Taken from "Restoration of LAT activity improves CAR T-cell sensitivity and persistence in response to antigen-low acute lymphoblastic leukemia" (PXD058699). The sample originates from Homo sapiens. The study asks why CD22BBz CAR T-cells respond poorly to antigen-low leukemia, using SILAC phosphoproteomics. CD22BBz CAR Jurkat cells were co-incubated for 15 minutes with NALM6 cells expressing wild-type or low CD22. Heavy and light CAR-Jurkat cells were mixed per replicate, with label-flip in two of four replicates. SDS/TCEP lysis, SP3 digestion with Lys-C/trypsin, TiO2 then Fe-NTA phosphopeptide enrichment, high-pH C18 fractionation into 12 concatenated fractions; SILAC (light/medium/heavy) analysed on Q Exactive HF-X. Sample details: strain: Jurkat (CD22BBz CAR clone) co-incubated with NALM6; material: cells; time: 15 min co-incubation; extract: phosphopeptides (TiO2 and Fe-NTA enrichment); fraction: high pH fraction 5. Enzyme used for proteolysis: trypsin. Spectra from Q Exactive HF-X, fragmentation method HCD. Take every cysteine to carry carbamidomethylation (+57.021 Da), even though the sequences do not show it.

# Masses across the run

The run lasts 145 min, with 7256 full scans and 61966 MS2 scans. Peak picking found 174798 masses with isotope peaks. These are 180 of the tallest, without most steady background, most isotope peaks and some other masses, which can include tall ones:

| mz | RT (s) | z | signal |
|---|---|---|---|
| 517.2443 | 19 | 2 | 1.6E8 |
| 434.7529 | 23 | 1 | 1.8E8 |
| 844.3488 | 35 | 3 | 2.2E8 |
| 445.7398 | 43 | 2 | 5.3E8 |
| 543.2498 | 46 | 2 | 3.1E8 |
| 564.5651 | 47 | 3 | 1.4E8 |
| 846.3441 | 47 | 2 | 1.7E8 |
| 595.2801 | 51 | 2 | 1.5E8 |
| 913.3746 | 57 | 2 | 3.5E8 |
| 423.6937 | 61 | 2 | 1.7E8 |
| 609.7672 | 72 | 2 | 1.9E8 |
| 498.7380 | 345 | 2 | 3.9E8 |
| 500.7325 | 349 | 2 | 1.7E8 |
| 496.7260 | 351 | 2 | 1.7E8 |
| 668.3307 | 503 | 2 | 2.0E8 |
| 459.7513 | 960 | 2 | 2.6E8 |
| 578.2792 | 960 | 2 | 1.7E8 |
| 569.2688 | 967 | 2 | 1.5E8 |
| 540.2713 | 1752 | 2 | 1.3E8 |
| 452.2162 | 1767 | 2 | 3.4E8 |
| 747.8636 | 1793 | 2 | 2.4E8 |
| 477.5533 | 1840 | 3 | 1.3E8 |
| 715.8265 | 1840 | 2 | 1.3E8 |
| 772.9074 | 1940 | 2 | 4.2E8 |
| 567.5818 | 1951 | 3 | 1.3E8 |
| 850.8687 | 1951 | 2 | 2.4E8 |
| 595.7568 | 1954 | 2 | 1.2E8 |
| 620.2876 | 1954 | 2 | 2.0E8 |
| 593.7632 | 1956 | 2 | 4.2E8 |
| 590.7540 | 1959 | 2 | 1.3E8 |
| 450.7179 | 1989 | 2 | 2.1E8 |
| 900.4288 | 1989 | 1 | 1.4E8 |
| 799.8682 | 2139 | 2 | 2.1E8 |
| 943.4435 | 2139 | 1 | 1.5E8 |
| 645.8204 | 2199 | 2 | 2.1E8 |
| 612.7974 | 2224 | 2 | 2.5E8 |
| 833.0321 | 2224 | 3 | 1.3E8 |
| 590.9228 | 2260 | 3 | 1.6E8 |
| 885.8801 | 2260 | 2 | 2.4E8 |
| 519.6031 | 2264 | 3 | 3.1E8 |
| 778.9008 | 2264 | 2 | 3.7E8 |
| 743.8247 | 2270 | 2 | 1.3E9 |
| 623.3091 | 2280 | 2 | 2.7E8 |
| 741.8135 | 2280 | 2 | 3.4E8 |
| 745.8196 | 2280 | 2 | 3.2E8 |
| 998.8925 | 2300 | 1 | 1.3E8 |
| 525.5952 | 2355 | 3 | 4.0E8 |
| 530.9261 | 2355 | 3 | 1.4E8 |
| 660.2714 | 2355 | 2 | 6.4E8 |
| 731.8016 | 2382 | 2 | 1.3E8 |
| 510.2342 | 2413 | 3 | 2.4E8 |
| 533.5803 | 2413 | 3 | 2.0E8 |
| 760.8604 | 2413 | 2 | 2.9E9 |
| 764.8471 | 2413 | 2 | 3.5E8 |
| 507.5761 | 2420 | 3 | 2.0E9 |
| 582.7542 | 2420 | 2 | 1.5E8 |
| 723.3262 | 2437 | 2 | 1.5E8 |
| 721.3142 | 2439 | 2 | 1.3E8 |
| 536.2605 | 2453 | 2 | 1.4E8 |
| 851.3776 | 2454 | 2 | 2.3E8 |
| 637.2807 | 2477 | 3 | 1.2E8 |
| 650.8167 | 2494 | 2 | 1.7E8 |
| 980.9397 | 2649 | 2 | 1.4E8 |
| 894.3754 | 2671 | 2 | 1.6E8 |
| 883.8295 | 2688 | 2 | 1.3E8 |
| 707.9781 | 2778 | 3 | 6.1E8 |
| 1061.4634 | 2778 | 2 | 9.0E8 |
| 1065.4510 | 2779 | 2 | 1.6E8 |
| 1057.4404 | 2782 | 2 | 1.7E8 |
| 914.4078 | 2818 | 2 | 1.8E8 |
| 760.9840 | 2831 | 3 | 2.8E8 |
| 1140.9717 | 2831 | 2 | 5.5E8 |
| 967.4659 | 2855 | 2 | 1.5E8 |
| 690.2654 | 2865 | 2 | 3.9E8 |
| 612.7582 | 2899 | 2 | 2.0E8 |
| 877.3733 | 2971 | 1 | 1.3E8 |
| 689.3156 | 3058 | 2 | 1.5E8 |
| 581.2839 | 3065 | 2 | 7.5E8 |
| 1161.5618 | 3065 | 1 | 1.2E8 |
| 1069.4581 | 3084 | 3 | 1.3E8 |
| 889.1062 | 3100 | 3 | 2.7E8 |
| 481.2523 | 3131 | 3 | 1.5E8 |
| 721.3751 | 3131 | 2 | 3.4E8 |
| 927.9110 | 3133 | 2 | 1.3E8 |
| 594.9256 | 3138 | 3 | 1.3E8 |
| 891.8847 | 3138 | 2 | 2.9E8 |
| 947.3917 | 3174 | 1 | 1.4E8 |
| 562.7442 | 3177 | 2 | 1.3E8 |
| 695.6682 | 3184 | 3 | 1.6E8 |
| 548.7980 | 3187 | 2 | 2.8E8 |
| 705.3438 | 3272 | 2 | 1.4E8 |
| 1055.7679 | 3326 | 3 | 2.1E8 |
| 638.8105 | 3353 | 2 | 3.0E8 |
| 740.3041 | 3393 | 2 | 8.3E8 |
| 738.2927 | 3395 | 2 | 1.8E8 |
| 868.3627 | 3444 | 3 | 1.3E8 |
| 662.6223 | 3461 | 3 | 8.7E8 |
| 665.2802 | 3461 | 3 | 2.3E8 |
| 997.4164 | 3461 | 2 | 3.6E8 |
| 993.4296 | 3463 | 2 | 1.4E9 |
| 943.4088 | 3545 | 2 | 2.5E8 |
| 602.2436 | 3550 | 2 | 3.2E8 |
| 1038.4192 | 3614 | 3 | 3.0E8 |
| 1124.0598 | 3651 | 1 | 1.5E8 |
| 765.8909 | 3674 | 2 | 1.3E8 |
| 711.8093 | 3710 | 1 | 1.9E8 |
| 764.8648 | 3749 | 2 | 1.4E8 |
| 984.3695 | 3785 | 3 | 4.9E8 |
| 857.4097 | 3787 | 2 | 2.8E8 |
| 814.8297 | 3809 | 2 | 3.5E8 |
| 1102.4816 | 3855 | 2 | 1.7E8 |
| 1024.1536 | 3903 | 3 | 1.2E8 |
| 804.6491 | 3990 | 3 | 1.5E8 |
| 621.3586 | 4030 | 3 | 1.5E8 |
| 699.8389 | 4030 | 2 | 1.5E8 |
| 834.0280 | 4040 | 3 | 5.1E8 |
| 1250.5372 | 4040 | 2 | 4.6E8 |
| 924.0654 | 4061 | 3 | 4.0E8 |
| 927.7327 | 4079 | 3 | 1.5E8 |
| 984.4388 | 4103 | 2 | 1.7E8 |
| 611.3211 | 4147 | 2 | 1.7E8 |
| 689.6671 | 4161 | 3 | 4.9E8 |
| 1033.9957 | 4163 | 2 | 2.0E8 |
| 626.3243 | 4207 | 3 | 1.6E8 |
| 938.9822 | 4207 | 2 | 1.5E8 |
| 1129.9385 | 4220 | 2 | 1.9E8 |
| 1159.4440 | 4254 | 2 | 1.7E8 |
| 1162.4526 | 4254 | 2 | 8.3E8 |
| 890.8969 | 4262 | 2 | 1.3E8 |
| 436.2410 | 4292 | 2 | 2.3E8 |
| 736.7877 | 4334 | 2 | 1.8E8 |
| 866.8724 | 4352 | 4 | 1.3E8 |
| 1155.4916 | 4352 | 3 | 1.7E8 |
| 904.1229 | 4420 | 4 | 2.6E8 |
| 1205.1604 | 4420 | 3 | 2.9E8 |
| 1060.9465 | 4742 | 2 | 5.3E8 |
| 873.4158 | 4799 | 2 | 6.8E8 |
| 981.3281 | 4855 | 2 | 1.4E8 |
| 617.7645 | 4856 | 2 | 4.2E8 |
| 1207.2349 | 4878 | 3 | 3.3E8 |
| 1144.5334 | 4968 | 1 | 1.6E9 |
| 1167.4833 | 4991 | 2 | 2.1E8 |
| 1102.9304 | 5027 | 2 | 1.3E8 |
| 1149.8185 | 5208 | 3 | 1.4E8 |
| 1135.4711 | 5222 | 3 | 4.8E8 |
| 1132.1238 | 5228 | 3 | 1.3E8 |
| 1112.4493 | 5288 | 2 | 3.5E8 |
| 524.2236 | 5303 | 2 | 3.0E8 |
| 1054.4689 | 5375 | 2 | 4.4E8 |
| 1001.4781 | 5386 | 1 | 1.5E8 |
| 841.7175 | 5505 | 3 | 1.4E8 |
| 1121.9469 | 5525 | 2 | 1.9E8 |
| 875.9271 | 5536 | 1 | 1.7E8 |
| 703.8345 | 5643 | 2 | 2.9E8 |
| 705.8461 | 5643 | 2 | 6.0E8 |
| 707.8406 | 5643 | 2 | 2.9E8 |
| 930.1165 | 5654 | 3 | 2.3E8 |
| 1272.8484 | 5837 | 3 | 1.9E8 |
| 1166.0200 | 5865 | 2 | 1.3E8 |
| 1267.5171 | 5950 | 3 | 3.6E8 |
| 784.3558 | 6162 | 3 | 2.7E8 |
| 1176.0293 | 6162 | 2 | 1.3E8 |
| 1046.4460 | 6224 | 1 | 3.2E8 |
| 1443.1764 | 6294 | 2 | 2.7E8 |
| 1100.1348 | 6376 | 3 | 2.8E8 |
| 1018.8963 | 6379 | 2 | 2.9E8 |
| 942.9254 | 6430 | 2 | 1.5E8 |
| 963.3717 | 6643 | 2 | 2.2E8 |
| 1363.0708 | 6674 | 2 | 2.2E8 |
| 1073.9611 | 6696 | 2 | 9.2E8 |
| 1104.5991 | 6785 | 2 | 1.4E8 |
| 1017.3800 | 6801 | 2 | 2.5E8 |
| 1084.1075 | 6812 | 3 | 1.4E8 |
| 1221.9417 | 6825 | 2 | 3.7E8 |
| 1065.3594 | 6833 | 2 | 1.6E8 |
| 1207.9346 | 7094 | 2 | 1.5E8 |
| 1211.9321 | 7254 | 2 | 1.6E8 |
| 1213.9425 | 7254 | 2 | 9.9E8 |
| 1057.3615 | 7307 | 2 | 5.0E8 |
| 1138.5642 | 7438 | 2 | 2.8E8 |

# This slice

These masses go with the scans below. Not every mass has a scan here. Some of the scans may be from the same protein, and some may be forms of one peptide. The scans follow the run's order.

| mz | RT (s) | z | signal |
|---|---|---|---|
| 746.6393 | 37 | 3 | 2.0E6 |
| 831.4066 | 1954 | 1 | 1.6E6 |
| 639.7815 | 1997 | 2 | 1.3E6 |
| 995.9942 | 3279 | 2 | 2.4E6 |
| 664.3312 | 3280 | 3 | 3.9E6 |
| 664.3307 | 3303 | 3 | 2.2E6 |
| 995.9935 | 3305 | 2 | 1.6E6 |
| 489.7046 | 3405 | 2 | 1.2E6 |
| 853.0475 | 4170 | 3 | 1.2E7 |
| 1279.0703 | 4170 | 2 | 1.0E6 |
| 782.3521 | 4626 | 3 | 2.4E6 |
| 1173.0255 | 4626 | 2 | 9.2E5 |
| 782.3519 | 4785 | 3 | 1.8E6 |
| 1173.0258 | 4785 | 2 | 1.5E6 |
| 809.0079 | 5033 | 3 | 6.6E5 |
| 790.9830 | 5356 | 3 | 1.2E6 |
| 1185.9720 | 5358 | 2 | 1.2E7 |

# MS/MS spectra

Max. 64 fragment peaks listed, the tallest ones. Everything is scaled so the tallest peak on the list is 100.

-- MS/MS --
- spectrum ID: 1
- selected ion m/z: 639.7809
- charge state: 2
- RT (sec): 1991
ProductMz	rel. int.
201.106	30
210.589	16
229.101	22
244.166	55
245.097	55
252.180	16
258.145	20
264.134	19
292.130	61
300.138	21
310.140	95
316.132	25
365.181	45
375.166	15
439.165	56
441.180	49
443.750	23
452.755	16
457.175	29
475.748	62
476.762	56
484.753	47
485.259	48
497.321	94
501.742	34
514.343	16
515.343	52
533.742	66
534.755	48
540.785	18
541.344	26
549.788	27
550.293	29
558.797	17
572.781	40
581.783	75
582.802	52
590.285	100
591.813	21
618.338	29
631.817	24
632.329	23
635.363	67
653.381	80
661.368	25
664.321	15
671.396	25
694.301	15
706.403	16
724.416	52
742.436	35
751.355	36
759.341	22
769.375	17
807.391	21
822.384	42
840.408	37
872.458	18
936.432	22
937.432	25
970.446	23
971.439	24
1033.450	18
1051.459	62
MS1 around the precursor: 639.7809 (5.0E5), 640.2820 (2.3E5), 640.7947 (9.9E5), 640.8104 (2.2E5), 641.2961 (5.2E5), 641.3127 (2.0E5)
Top hit: (pyro)-QTPM(ox)ASS(ph)PRPK [almost certain]
From: Heterochromatin protein 1-binding protein 3 (HP1BP3, Q5SSJ5)
Interpreted peaks:
310.140 → b(3)
497.321 → y(4)
653.381 → y(6)-H3PO4
533.742 → y(9)++
292.130 → b(3)-H2O
439.165 → b(4)-H2O
244.166 → y(2)
724.416 → y(7)-H3PO4
484.753 → y(9)-H3PO4++
822.384 → y(7)
751.355 → y(6)
501.742 → y(9)-CH4SO++
457.175 → b(4)
316.132 → PM(ox)A internal
937.432 → b(9)-H3PO4
664.321 → y(5)

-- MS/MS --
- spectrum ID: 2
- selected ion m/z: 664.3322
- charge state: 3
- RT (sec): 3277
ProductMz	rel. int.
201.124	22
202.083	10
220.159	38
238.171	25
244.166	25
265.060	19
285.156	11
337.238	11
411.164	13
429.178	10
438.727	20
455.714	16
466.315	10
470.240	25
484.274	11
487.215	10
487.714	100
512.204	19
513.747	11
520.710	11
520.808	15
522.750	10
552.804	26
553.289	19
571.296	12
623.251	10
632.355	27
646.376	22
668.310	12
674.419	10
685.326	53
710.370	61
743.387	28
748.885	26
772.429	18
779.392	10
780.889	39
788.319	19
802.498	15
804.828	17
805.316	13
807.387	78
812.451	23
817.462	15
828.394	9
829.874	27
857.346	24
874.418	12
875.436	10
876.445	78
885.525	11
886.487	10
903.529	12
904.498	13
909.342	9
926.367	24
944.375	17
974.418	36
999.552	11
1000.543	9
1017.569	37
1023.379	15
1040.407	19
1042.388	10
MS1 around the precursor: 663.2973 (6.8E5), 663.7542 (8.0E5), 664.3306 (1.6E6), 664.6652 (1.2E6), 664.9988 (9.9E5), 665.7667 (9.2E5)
Top hit: LSK(+4)PPFQTNPS(ph)PEM(ox)VSK(+4) [almost certain]
From: AT-rich interactive domain-containing protein 4B (ARID4B, Q4LE39)
Interpreted peaks:
487.714 → y(8)++
876.445 → y(8)-H3PO4
710.370 → y(6)
685.326 → PPFQTN internal
780.889 → y(14)-H3PO4++
220.159 → y(2)-H2O
1017.569 → b(9)
974.418 → y(8)
829.874 → y(14)++
238.171 → y(2)
470.240 → PPFQ internal
646.376 → y(6)-CH4SO
201.124 → b(2)
438.727 → y(8)-H3PO4++
265.060 → PS(ph) internal
455.714 → y(8)-CH4SO++
903.529 → b(8)
484.274 → y(4)
337.238 → y(3)
999.552 → b(9)-H2O
779.392 → y(7)-H3PO4
674.419 → b(6)
1000.543 → b(9)-NH3

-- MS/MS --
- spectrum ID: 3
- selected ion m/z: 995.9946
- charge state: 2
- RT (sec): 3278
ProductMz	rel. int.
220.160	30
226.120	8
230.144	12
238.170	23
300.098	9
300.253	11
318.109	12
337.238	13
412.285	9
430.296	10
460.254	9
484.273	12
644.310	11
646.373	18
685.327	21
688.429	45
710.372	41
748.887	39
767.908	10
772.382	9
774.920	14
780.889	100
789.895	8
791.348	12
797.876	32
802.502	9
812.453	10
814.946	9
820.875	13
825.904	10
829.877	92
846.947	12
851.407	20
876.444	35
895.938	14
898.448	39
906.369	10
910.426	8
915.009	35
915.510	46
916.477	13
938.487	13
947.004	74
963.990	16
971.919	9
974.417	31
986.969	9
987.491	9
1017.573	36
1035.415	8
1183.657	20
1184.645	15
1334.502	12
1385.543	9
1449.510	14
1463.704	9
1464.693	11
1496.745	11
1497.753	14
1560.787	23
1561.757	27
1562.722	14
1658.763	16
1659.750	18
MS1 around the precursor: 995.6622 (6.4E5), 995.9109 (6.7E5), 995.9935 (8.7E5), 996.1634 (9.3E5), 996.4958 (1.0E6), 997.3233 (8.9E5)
Same neutral mass as scan 2, in a different charge state and at about the same time. The peaks in common include scan 2's b(9), y(2), y(3), y(4), y(6), y(8) and y(14)++.
Top hit: LSK(+4)PPFQTNPS(ph)PEM(ox)VSK(+4) [almost certain]
From: AT-rich interactive domain-containing protein 4B (ARID4B, Q4LE39)
Interpreted peaks:
780.889 → y(14)-H3PO4++
829.877 → y(14)++
947.004 → p-H3PO4++
710.372 → y(6)
1017.573 → b(9)
876.444 → y(8)-H3PO4
797.876 → y(14)-CH4SO++
974.417 → y(8)
220.160 → y(2)-H2O
238.170 → y(2)
1560.787 → y(14)-H3PO4
685.327 → PPFQTN internal
1183.657 → b(11)-H3PO4
646.373 → y(6)-CH4SO
963.990 → p-CH4SO++
1658.763 → y(14)
895.938 → y(15)++
820.875 → y(14)-H2O++
337.238 → y(3)
484.273 → y(4)
846.947 → y(15)-H3PO4++
430.296 → b(4)
1463.704 → y(13)-H3PO4
412.285 → b(4)-H2O
987.491 → p-NH3++
910.426 → y(8)-CH4SO

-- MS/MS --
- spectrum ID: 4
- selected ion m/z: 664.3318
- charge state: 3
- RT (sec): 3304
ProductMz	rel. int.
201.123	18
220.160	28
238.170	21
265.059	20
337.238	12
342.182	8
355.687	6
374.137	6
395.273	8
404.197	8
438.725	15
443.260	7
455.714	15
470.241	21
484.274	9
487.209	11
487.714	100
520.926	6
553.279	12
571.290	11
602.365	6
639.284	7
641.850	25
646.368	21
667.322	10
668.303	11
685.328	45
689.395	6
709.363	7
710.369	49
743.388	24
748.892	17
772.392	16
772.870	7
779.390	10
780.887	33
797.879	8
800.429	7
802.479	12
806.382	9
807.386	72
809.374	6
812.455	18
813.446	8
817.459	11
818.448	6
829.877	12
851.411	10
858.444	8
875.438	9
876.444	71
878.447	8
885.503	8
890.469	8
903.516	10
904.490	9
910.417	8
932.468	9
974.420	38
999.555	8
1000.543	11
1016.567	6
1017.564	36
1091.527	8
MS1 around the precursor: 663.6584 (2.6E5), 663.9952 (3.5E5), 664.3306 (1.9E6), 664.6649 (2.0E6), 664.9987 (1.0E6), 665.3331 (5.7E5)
Same neutral mass as scan 3, at another charge and at about the same time. Shared peaks include that scan's b(9), y(2), y(3), y(4), y(6), y(8) and y(14)++.
Top hit: LSK(+4)PPFQTNPS(ph)PEM(ox)VSK(+4) [almost certain]
From: AT-rich interactive domain-containing protein 4B (ARID4B, Q4LE39)
Interpreted peaks:
487.714 → y(8)++
876.444 → y(8)-H3PO4
710.369 → y(6)
685.328 → PPFQTN internal
974.420 → y(8)
1017.564 → b(9)
780.887 → y(14)-H3PO4++
220.160 → y(2)-H2O
470.241 → PPFQ internal
646.368 → y(6)-CH4SO
238.170 → y(2)
265.059 → PS(ph) internal
201.123 → b(2)
438.725 → y(8)-H3PO4++
455.714 → y(8)-CH4SO++
802.479 → b(7)
829.877 → y(14)++
337.238 → y(3)
1000.543 → b(9)-NH3
571.290 → PPFQT internal
903.516 → b(8)
779.390 → y(7)-H3PO4
484.274 → y(4)
890.469 → y(16)-H3PO4++
1091.527 → y(10)-H3PO4
999.555 → b(9)-H2O
797.879 → y(14)-CH4SO++
342.182 → PPF internal
910.417 → y(8)-CH4SO
443.260 → b(8)-H2O++
355.687 → y(6)++
374.137 → PEM(ox) internal

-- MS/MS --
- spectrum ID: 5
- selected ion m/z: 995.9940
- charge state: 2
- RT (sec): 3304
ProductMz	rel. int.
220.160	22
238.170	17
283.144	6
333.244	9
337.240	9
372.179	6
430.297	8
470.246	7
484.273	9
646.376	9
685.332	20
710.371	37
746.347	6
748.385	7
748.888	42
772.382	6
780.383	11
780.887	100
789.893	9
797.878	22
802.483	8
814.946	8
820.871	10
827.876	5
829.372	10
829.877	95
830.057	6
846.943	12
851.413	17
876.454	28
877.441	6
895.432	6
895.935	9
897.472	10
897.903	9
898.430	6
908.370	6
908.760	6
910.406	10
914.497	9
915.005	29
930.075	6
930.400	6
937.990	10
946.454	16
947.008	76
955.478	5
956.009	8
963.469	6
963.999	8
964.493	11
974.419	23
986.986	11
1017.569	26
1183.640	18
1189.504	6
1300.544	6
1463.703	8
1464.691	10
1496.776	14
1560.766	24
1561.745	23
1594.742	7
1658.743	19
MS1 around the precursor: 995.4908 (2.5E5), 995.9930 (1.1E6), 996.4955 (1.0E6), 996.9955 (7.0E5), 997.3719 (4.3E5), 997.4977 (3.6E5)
The same neutral mass as scan 4, at another charge and at about the same time. Recurring here: scan 4's b(7), b(9), y(2), y(3), y(4), y(6), y(8) and y(14)++.
Top hit: LSK(+4)PPFQTNPS(ph)PEM(ox)VSK(+4) [almost certain]
From: AT-rich interactive domain-containing protein 4B (ARID4B, Q4LE39)
Interpreted peaks:
780.887 → y(14)-H3PO4++
829.877 → y(14)++
947.008 → p-H3PO4++
710.371 → y(6)
876.454 → y(8)-H3PO4
1017.569 → b(9)
1560.766 → y(14)-H3PO4
974.419 → y(8)
220.160 → y(2)-H2O
797.878 → y(14)-CH4SO++
685.332 → PPFQTN internal
1658.743 → y(14)
1183.640 → b(11)-H3PO4
238.170 → y(2)
846.943 → y(15)-H3PO4++
964.493 → p-CH4SO++ M+1
986.986 → p-H2O++
820.871 → y(14)-H2O++
895.935 → y(15)++
337.240 → y(3)
333.244 → b(3)
484.273 → y(4)
646.376 → y(6)-CH4SO
963.999 → p-CH4SO++
802.483 → b(7)
430.297 → b(4)
1463.703 → y(13)-H3PO4
1594.742 → y(14)-CH4SO
1189.504 → y(10)
1300.544 → y(11)-NH3
827.876 → b(14)++

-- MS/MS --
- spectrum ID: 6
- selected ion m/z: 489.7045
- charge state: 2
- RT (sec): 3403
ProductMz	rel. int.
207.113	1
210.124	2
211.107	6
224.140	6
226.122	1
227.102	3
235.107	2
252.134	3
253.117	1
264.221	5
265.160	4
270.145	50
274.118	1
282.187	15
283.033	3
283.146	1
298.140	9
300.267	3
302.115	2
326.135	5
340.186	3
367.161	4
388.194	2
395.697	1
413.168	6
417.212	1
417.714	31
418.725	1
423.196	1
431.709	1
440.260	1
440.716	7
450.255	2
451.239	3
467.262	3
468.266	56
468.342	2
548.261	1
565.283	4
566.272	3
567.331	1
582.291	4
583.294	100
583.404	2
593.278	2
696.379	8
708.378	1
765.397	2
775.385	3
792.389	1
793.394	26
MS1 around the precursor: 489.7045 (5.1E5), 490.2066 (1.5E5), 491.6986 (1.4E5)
Top hit: DS(ph)LDWTR(+6) [almost certain]
From: Bifunctional arginine demethylase and lysyl-hydroxylase JMJD6 (JMJD6, Q6NYC1)
Interpreted peaks:
583.294 → y(4)
468.266 → y(3)
282.187 → y(2)
298.140 → b(3)-H3PO4
696.379 → y(5)
440.716 → p-H3PO4++
413.168 → b(4)-H3PO4
565.283 → y(4)-H2O
265.160 → y(2)-NH3
566.272 → y(4)-NH3
283.033 → b(2)
451.239 → y(3)-NH3
765.397 → y(6)-H3PO4
450.255 → y(3)-H2O
302.115 → DW internal
274.118 → DW-CO internal
283.146 → y(4)-H2O++

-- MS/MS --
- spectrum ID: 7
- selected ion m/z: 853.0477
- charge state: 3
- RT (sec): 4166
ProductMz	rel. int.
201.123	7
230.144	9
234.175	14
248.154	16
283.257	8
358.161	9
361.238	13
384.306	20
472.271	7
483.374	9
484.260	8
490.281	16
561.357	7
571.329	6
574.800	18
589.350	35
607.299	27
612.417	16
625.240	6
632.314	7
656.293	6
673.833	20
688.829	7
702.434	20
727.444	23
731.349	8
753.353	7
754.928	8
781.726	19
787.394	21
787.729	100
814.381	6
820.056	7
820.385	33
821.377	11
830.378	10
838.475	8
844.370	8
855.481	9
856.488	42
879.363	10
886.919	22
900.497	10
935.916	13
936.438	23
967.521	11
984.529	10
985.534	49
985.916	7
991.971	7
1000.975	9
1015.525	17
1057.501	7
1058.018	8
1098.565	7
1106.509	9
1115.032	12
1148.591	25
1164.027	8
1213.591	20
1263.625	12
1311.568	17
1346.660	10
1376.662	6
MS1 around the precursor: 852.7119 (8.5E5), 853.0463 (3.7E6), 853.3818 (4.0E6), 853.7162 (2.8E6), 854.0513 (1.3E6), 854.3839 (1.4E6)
Top hit: K(+4)DIEVLS(ph)EDT(ph)DYEEDEVTK(+4)K(+4) [almost certain]
From: AT-rich interactive domain-containing protein 4B (ARID4B, Q4LE39)
Interpreted peaks:
985.534 → y(8)
856.488 → y(7)
589.350 → b(5)
820.385 → p-H3PO4+++
1148.591 → y(9)
727.444 → y(6)
702.434 → b(6)
384.306 → y(3)
673.833 → y(11)-H3PO4++
574.800 → y(9)++
1015.525 → b(9)-H3PO4
1311.568 → b(11)-H3PO4
612.417 → y(5)
490.281 → b(4)
248.154 → b(2)
234.175 → TK(+4) internal
935.916 → y(15)-H3PO4++
361.238 → b(3)
1263.625 → y(10)
967.521 → y(8)-H2O
900.497 → b(8)-H3PO4
1346.660 → y(11)-H3PO4
879.363 → y(14)-H3PO4++
483.374 → y(4)
230.144 → b(2)-H2O
358.161 → DIE internal
1106.509 → y(18)-H3PO4++
283.257 → y(2)
484.260 → y(8)-H2O++
731.349 → y(12)-H3PO4++
1164.027 → y(19)-H3PO4++
838.475 → y(7)-H2O
632.314 → y(10)++
472.271 → b(4)-H2O
561.357 → a(5)
201.123 → VT internal
656.293 → b(11)-H3PO4++

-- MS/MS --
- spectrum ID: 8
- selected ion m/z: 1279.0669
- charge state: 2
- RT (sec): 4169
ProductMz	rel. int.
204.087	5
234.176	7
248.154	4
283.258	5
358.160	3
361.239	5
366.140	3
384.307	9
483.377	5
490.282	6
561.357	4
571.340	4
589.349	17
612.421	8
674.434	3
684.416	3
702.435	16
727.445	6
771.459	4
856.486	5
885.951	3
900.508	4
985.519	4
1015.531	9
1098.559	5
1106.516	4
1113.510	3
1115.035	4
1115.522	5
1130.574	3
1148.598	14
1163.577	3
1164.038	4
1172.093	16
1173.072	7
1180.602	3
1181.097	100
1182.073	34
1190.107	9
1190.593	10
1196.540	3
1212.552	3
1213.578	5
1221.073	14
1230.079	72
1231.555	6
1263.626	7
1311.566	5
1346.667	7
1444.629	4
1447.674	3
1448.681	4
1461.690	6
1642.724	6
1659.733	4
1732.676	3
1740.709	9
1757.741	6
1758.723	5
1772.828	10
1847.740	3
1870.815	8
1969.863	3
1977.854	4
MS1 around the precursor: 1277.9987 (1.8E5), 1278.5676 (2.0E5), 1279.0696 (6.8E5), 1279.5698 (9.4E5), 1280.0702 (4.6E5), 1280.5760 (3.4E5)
Same neutral mass as scan 7, at another charge and at about the same time. Recurring here: that scan's y(3), y(4), y(5), y(6), y(7), y(8), y(9) and y(10).
Top hit: K(+4)DIEVLS(ph)EDT(ph)DYEEDEVTK(+4)K(+4) [almost certain]
From: AT-rich interactive domain-containing protein 4B (ARID4B, Q4LE39)
Interpreted peaks:
1230.079 → p-H3PO4++
589.349 → b(5)
702.435 → b(6)
1148.598 → y(9)
384.307 → y(3)
1015.531 → b(9)-H3PO4
1870.815 → y(15)-H3PO4
612.421 → y(5)
1346.667 → y(11)-H3PO4
234.176 → TK(+4) internal
1263.626 → y(10)
490.282 → b(4)
1757.741 → y(14)-H3PO4
1461.690 → y(12)-H3PO4
727.445 → y(6)
483.377 → y(4)
361.239 → b(3)
856.486 → y(7)
283.258 → y(2)
1311.566 → b(11)-H3PO4
248.154 → b(2)
1106.516 → y(18)-H3PO4++
985.519 → y(8)
900.508 → b(8)-H3PO4
1164.038 → y(19)-H3PO4++
571.340 → b(5)-H2O
561.357 → a(5)
1444.629 → y(11)
771.459 → b(7)-H3PO4
1847.740 → b(15)-H3PO4
1969.863 → y(16)-H3PO4
358.160 → DIE internal
1130.574 → y(9)-H2O
684.416 → b(6)-H2O
1196.540 → b(10)-H3PO4
1113.510 → b(9)

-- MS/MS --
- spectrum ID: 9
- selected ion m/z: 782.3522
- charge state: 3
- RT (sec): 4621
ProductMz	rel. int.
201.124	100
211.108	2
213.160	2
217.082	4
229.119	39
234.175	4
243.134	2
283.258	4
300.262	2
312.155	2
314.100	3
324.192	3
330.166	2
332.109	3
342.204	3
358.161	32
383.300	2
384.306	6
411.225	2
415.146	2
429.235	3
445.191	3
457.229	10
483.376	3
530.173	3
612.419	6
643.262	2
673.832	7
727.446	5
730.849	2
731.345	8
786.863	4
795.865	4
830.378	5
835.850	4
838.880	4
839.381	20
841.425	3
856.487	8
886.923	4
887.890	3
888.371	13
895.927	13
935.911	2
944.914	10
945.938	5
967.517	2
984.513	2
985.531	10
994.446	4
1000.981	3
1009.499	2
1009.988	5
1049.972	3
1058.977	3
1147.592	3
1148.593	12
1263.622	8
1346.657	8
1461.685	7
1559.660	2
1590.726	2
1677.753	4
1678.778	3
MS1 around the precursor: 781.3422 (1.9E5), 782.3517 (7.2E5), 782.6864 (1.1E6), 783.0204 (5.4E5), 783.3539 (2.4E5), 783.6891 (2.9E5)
Relative to scan 8, this peptide measures about 212.08 Da lighter. Shared peaks include scan 8's y(3), y(4), y(5), y(6), y(7), y(8), y(9) and y(10).
Top hit: DIEVLSEDT(ph)DYEEDEVTK(+4)K(+4) [almost certain]
From: AT-rich interactive domain-containing protein 4B (ARID4B, Q4LE39)
Interpreted peaks:
201.124 → a(2)
229.119 → b(2)
358.161 → b(3)
839.381 → y(14)-H3PO4++
888.371 → y(14)++
895.927 → y(15)-H3PO4++
1148.593 → y(9)
944.914 → y(15)++
985.531 → y(8)
457.229 → b(4)
731.345 → y(12)-H3PO4++
856.487 → y(7)
1346.657 → y(11)-H3PO4
1263.622 → y(10)
1461.685 → y(12)-H3PO4
673.832 → y(11)-H3PO4++
384.306 → y(3)
612.419 → y(5)
727.446 → y(6)
1009.988 → y(17)-H3PO4++
835.850 → y(13)-H2O++
994.446 → y(16)++
234.175 → TK(+4) internal
217.082 → SE internal
795.865 → y(13)-H3PO4++
1677.753 → y(14)-H3PO4
283.258 → y(2)
1049.972 → y(17)-H2O++
332.109 → SED internal
445.191 → LSED internal
1058.977 → y(17)++
483.376 → y(4)
324.192 → IEV-H2O internal
314.100 → SED-H2O internal
342.204 → IEV internal
429.235 → a(4)
935.911 → y(15)-H2O++
211.108 → b(2)-H2O
967.517 → y(8)-H2O
330.166 → a(3)
213.160 → VL internal
1590.726 → y(13)-H3PO4
243.134 → IE internal
1559.660 → y(12)

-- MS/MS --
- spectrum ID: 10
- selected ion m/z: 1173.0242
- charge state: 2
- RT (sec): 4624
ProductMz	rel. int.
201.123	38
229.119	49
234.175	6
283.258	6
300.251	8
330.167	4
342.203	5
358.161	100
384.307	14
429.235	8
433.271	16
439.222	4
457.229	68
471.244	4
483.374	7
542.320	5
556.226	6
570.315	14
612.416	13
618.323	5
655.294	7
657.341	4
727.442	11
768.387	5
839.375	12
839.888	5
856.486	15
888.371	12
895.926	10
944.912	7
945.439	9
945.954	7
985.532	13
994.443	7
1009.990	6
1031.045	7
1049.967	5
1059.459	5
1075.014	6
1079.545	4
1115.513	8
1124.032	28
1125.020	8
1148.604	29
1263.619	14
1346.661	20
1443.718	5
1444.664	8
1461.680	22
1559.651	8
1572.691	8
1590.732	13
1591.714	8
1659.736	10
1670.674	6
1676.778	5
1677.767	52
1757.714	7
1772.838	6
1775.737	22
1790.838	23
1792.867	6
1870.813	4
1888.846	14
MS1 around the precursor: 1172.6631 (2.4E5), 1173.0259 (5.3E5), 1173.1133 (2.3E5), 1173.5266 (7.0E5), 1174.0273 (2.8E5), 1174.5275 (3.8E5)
The same neutral mass as scan 9, at another charge and at about the same time. The peaks in common include that scan's y(7), y(8), y(9), y(10), y(12), y(14)++, y(15)++ and y(16)++.
Top hit: DIEVLSEDT(ph)DYEEDEVTK(+4)K(+4) [almost certain]
From: AT-rich interactive domain-containing protein 4B (ARID4B, Q4LE39)
Interpreted peaks:
358.161 → b(3)
457.229 → b(4)
1677.767 → y(14)-H3PO4
229.119 → b(2)
201.123 → a(2)
1148.604 → y(9)
1124.032 → p-H3PO4++
1790.838 → y(15)-H3PO4
1775.737 → y(14)
1461.680 → y(12)-H3PO4
1346.661 → y(11)-H3PO4
856.486 → y(7)
384.307 → y(3)
570.315 → b(5)
1263.619 → y(10)
612.416 → y(5)
1590.732 → y(13)-H3PO4
985.532 → y(8)
888.371 → y(14)++
839.375 → y(14)-H3PO4++
727.442 → y(6)
895.926 → y(15)-H3PO4++
429.235 → a(4)
1559.651 → y(12)
1115.513 → y(18)++
483.374 → y(4)
994.443 → y(16)++
944.912 → y(15)++
1757.714 → y(14)-H2O
1009.990 → y(17)-H3PO4++
283.258 → y(2)
1670.674 → y(13)-H2O
234.175 → TK(+4) internal
342.203 → IEV internal
768.387 → b(7)-H2O
542.320 → a(5)
1049.967 → y(17)-H2O++
330.167 → a(3)
1870.813 → y(15)-H2O
657.341 → b(6)
439.222 → b(4)-H2O

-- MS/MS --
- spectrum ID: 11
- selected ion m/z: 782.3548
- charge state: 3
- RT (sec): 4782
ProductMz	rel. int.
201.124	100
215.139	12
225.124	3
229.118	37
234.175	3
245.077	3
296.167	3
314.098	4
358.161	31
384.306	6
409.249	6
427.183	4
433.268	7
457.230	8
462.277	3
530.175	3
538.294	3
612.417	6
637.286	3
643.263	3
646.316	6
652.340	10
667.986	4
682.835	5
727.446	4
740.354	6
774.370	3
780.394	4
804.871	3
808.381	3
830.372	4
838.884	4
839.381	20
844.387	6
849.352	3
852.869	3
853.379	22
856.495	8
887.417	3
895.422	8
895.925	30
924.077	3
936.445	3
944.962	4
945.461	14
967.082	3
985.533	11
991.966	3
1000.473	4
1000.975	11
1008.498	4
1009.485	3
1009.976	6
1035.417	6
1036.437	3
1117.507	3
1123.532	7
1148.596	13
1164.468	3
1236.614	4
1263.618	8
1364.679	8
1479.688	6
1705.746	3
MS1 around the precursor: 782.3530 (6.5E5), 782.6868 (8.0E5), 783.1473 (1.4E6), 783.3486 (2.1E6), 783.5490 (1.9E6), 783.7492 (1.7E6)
The same precursor as scan 9, but 3 min later. A modification may sit on another residue here, which would move the fragments between the two sites. Shared peaks include scan 9's b(4), y(3), y(5), y(6), y(7), y(8), y(9) and y(10).
Top hit: DIEVLS(ph)EDTDYEEDEVTK(+4)K(+4) [almost certain]
From: AT-rich interactive domain-containing protein 4B (ARID4B, Q4LE39)
Interpreted peaks:
201.124 → a(2)
229.118 → b(2)
358.161 → b(3)
895.925 → y(15)-H3PO4++
839.381 → y(14)-H3PO4++
945.461 → y(16)-H3PO4++
1148.596 → y(9)
985.533 → y(8)
457.230 → b(4)
856.495 → y(7)
1364.679 → y(11)
1263.618 → y(10)
1009.976 → y(17)-H3PO4++
1479.688 → y(12)
740.354 → y(12)++
612.417 → y(5)
384.306 → y(3)
682.835 → y(11)++
727.446 → y(6)
245.077 → ED internal
234.175 → TK(+4) internal
804.871 → y(13)++

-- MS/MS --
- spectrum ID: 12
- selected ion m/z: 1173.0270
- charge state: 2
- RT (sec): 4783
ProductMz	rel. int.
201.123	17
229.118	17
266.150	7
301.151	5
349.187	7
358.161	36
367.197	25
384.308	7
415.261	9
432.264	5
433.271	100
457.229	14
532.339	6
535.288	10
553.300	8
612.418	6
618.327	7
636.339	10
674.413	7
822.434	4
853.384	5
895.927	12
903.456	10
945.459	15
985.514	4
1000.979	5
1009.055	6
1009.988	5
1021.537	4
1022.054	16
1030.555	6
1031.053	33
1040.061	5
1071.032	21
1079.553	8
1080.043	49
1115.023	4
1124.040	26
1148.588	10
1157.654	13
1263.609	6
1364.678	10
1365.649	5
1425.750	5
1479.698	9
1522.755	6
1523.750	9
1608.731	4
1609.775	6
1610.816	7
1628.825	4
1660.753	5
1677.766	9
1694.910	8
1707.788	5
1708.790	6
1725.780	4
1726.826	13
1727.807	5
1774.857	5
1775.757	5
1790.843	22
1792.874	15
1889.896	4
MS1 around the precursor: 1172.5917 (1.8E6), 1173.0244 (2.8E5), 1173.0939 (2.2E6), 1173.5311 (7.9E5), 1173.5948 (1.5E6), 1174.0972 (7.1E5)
The same neutral mass as scan 11, in a different charge state and at about the same time. Recurring here: that scan's b(4), y(3), y(5), y(8), y(9), y(10), y(11) and y(12).
Top hit: DIEVLS(ph)EDTDYEEDEVTK(+4)K(+4) [almost certain]
From: AT-rich interactive domain-containing protein 4B (ARID4B, Q4LE39)
Interpreted peaks:
358.161 → b(3)
1124.040 → p-H3PO4++
1790.843 → y(15)-H3PO4
201.123 → a(2)
229.118 → b(2)
945.459 → y(16)-H3PO4++
457.229 → b(4)
895.927 → y(15)-H3PO4++
1148.588 → y(9)
1364.678 → y(11)
1479.698 → y(12)
1677.766 → y(14)-H3PO4
384.308 → y(3)
1263.609 → y(10)
612.418 → y(5)
1775.757 → y(14)
1009.988 → y(17)-H3PO4++
1889.896 → y(16)-H3PO4
985.514 → y(8)
1608.731 → y(13)

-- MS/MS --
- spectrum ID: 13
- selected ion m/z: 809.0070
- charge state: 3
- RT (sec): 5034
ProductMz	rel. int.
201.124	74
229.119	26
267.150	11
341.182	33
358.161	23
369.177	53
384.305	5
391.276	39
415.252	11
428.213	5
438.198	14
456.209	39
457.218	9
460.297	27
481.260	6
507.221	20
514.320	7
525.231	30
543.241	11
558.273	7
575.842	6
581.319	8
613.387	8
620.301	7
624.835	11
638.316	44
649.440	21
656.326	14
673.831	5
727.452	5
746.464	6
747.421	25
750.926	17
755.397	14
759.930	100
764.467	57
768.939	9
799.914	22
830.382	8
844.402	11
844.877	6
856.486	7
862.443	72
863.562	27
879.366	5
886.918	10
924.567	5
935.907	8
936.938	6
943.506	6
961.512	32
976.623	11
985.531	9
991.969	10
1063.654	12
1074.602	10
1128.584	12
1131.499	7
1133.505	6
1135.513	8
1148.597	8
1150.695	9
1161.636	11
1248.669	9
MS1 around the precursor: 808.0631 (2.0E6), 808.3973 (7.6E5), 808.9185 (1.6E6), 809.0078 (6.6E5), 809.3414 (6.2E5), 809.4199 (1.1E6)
Against scan 11, this peptide measures about 79.96 Da heavier. Recurring here: that scan's b(2), b(3), y(3), y(6), y(7), y(8) and y(9).
Top hit: DIEVLS(ph)EDT(ph)DYEEDEVTK(+4)K(+4) [almost certain]
From: AT-rich interactive domain-containing protein 4B (ARID4B, Q4LE39)
Interpreted peaks:
201.124 → a(2)
229.119 → b(2)
358.161 → b(3)
985.531 → y(8)
935.907 → y(15)-H3PO4++
1148.597 → y(9)
856.486 → y(7)
879.366 → y(14)-H3PO4++
673.831 → y(11)-H3PO4++
727.452 → y(6)
384.305 → y(3)

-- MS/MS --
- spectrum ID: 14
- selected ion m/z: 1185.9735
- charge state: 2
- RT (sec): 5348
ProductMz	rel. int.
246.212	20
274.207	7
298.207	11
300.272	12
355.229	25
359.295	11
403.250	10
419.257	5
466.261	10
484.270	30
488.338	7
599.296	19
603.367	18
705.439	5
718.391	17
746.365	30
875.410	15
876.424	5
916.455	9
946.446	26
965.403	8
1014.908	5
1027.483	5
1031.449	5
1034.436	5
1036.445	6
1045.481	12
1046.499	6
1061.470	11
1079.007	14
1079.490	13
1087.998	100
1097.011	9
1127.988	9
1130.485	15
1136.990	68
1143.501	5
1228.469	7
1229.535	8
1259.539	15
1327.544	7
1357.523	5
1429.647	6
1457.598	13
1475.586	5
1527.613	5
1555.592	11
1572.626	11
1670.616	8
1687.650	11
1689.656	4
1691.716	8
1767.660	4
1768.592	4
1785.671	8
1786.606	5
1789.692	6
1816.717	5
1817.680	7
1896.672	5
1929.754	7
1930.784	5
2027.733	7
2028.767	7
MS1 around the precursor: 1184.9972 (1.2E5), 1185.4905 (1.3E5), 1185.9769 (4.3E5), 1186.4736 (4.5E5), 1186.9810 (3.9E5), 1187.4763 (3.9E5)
Top hit: LK(+4)LEDDS(ph)EES(ph)DAEFDEGFK(+4) [almost certain]
From: DNA excision repair protein ERCC-6 (ERCC6, Q03468)
Interpreted peaks:
1136.990 → p-H3PO4++
484.270 → y(4)
746.365 → y(6)
946.446 → y(8)
355.229 → y(3)
246.212 → b(2)
599.296 → y(5)
603.367 → b(5)
718.391 → b(6)
1259.539 → y(11)-H3PO4
875.410 → y(7)
1130.485 → y(10)-H3PO4
359.295 → b(3)
298.207 → y(2)
1061.470 → y(9)
1555.592 → y(13)-H3PO4
466.261 → y(4)-H2O
916.455 → b(8)-H3PO4
1670.616 → y(14)-H3PO4
1228.469 → y(10)
488.338 → b(4)
1789.692 → b(15)-H3PO4
1527.613 → b(13)-H3PO4
1357.523 → y(11)
1768.592 → y(14)

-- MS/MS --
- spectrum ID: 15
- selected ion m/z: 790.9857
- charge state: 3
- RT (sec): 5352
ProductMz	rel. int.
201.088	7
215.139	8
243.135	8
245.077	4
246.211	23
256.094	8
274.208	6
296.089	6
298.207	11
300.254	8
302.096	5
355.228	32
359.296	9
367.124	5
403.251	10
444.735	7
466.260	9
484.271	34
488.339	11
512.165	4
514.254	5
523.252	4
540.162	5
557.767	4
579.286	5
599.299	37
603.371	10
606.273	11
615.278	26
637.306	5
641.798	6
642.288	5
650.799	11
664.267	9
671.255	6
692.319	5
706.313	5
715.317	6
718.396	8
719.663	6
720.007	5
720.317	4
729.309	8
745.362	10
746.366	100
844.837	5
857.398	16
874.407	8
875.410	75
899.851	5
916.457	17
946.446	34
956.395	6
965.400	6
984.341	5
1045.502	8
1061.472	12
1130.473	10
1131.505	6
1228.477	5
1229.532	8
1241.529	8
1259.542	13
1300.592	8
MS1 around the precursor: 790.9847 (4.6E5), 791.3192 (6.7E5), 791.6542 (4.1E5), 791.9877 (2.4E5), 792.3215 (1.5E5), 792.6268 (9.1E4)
Same neutral mass as scan 14, at another charge and at about the same time. Shared peaks include scan 14's y(3), y(4), y(5), y(6), y(7), y(8), y(9) and y(10).
Top hit: LK(+4)LEDDS(ph)EES(ph)DAEFDEGFK(+4) [almost certain]
From: DNA excision repair protein ERCC-6 (ERCC6, Q03468)
Interpreted peaks:
746.366 → y(6)
875.410 → y(7)
599.299 → y(5)
946.446 → y(8)
484.271 → y(4)
355.228 → y(3)
246.211 → b(2)
916.457 → b(8)-H3PO4
857.398 → y(7)-H2O
1259.542 → y(11)-H3PO4
1061.472 → y(9)
298.207 → y(2)
488.339 → b(4)
603.371 → b(5)
359.296 → b(3)
466.260 → y(4)-H2O
664.267 → b(11)-H3PO4++
1045.502 → b(9)-H3PO4
243.135 → LE internal
215.139 → LE-CO internal
718.396 → b(6)
201.088 → AE internal
1228.477 → y(10)
523.252 → b(9)-H3PO4++
245.077 → ED internal

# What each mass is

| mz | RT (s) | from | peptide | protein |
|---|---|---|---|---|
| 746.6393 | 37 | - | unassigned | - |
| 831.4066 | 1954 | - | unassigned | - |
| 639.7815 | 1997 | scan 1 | (pyro)-QTPM(ox)ASS(ph)PRPK | HP1BP3 |
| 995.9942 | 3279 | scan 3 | LSK(+4)PPFQTNPS(ph)PEM(ox)VSK(+4) | ARID4B |
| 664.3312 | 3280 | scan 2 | LSK(+4)PPFQTNPS(ph)PEM(ox)VSK(+4) | ARID4B |
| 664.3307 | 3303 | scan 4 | LSK(+4)PPFQTNPS(ph)PEM(ox)VSK(+4) | ARID4B |
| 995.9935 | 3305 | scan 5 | LSK(+4)PPFQTNPS(ph)PEM(ox)VSK(+4) | ARID4B |
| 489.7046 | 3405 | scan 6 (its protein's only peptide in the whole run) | DS(ph)LDWTR(+6) | JMJD6 (rests on one peptide) |
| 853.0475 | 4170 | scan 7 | K(+4)DIEVLS(ph)EDT(ph)DYEEDEVTK(+4)K(+4) | ARID4B |
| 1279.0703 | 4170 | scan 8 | K(+4)DIEVLS(ph)EDT(ph)DYEEDEVTK(+4)K(+4) | ARID4B |
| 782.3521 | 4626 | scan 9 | DIEVLSEDT(ph)DYEEDEVTK(+4)K(+4) | ARID4B |
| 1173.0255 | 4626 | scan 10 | DIEVLSEDT(ph)DYEEDEVTK(+4)K(+4) | ARID4B |
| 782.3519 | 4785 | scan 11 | DIEVLS(ph)EDTDYEEDEVTK(+4)K(+4) | ARID4B |
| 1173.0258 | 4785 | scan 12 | DIEVLS(ph)EDTDYEEDEVTK(+4)K(+4) | ARID4B |
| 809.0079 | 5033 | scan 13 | DIEVLS(ph)EDT(ph)DYEEDEVTK(+4)K(+4) | ARID4B |
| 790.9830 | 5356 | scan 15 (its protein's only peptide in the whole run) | LK(+4)LEDDS(ph)EES(ph)DAEFDEGFK(+4) | ERCC6 (rests on one peptide) |
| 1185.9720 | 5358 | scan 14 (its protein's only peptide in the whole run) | LK(+4)LEDDS(ph)EES(ph)DAEFDEGFK(+4) | ERCC6 (rests on one peptide) |

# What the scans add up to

- Scans 2, 3, 4, 5, 7, 8, 9, 10, 11, 12 and 13: 3 peptides of AT-rich interactive domain-containing protein 4B (ARID4B, Q4LE39). These scans cover residues 665-681 and 784-803 of its 1312 residues.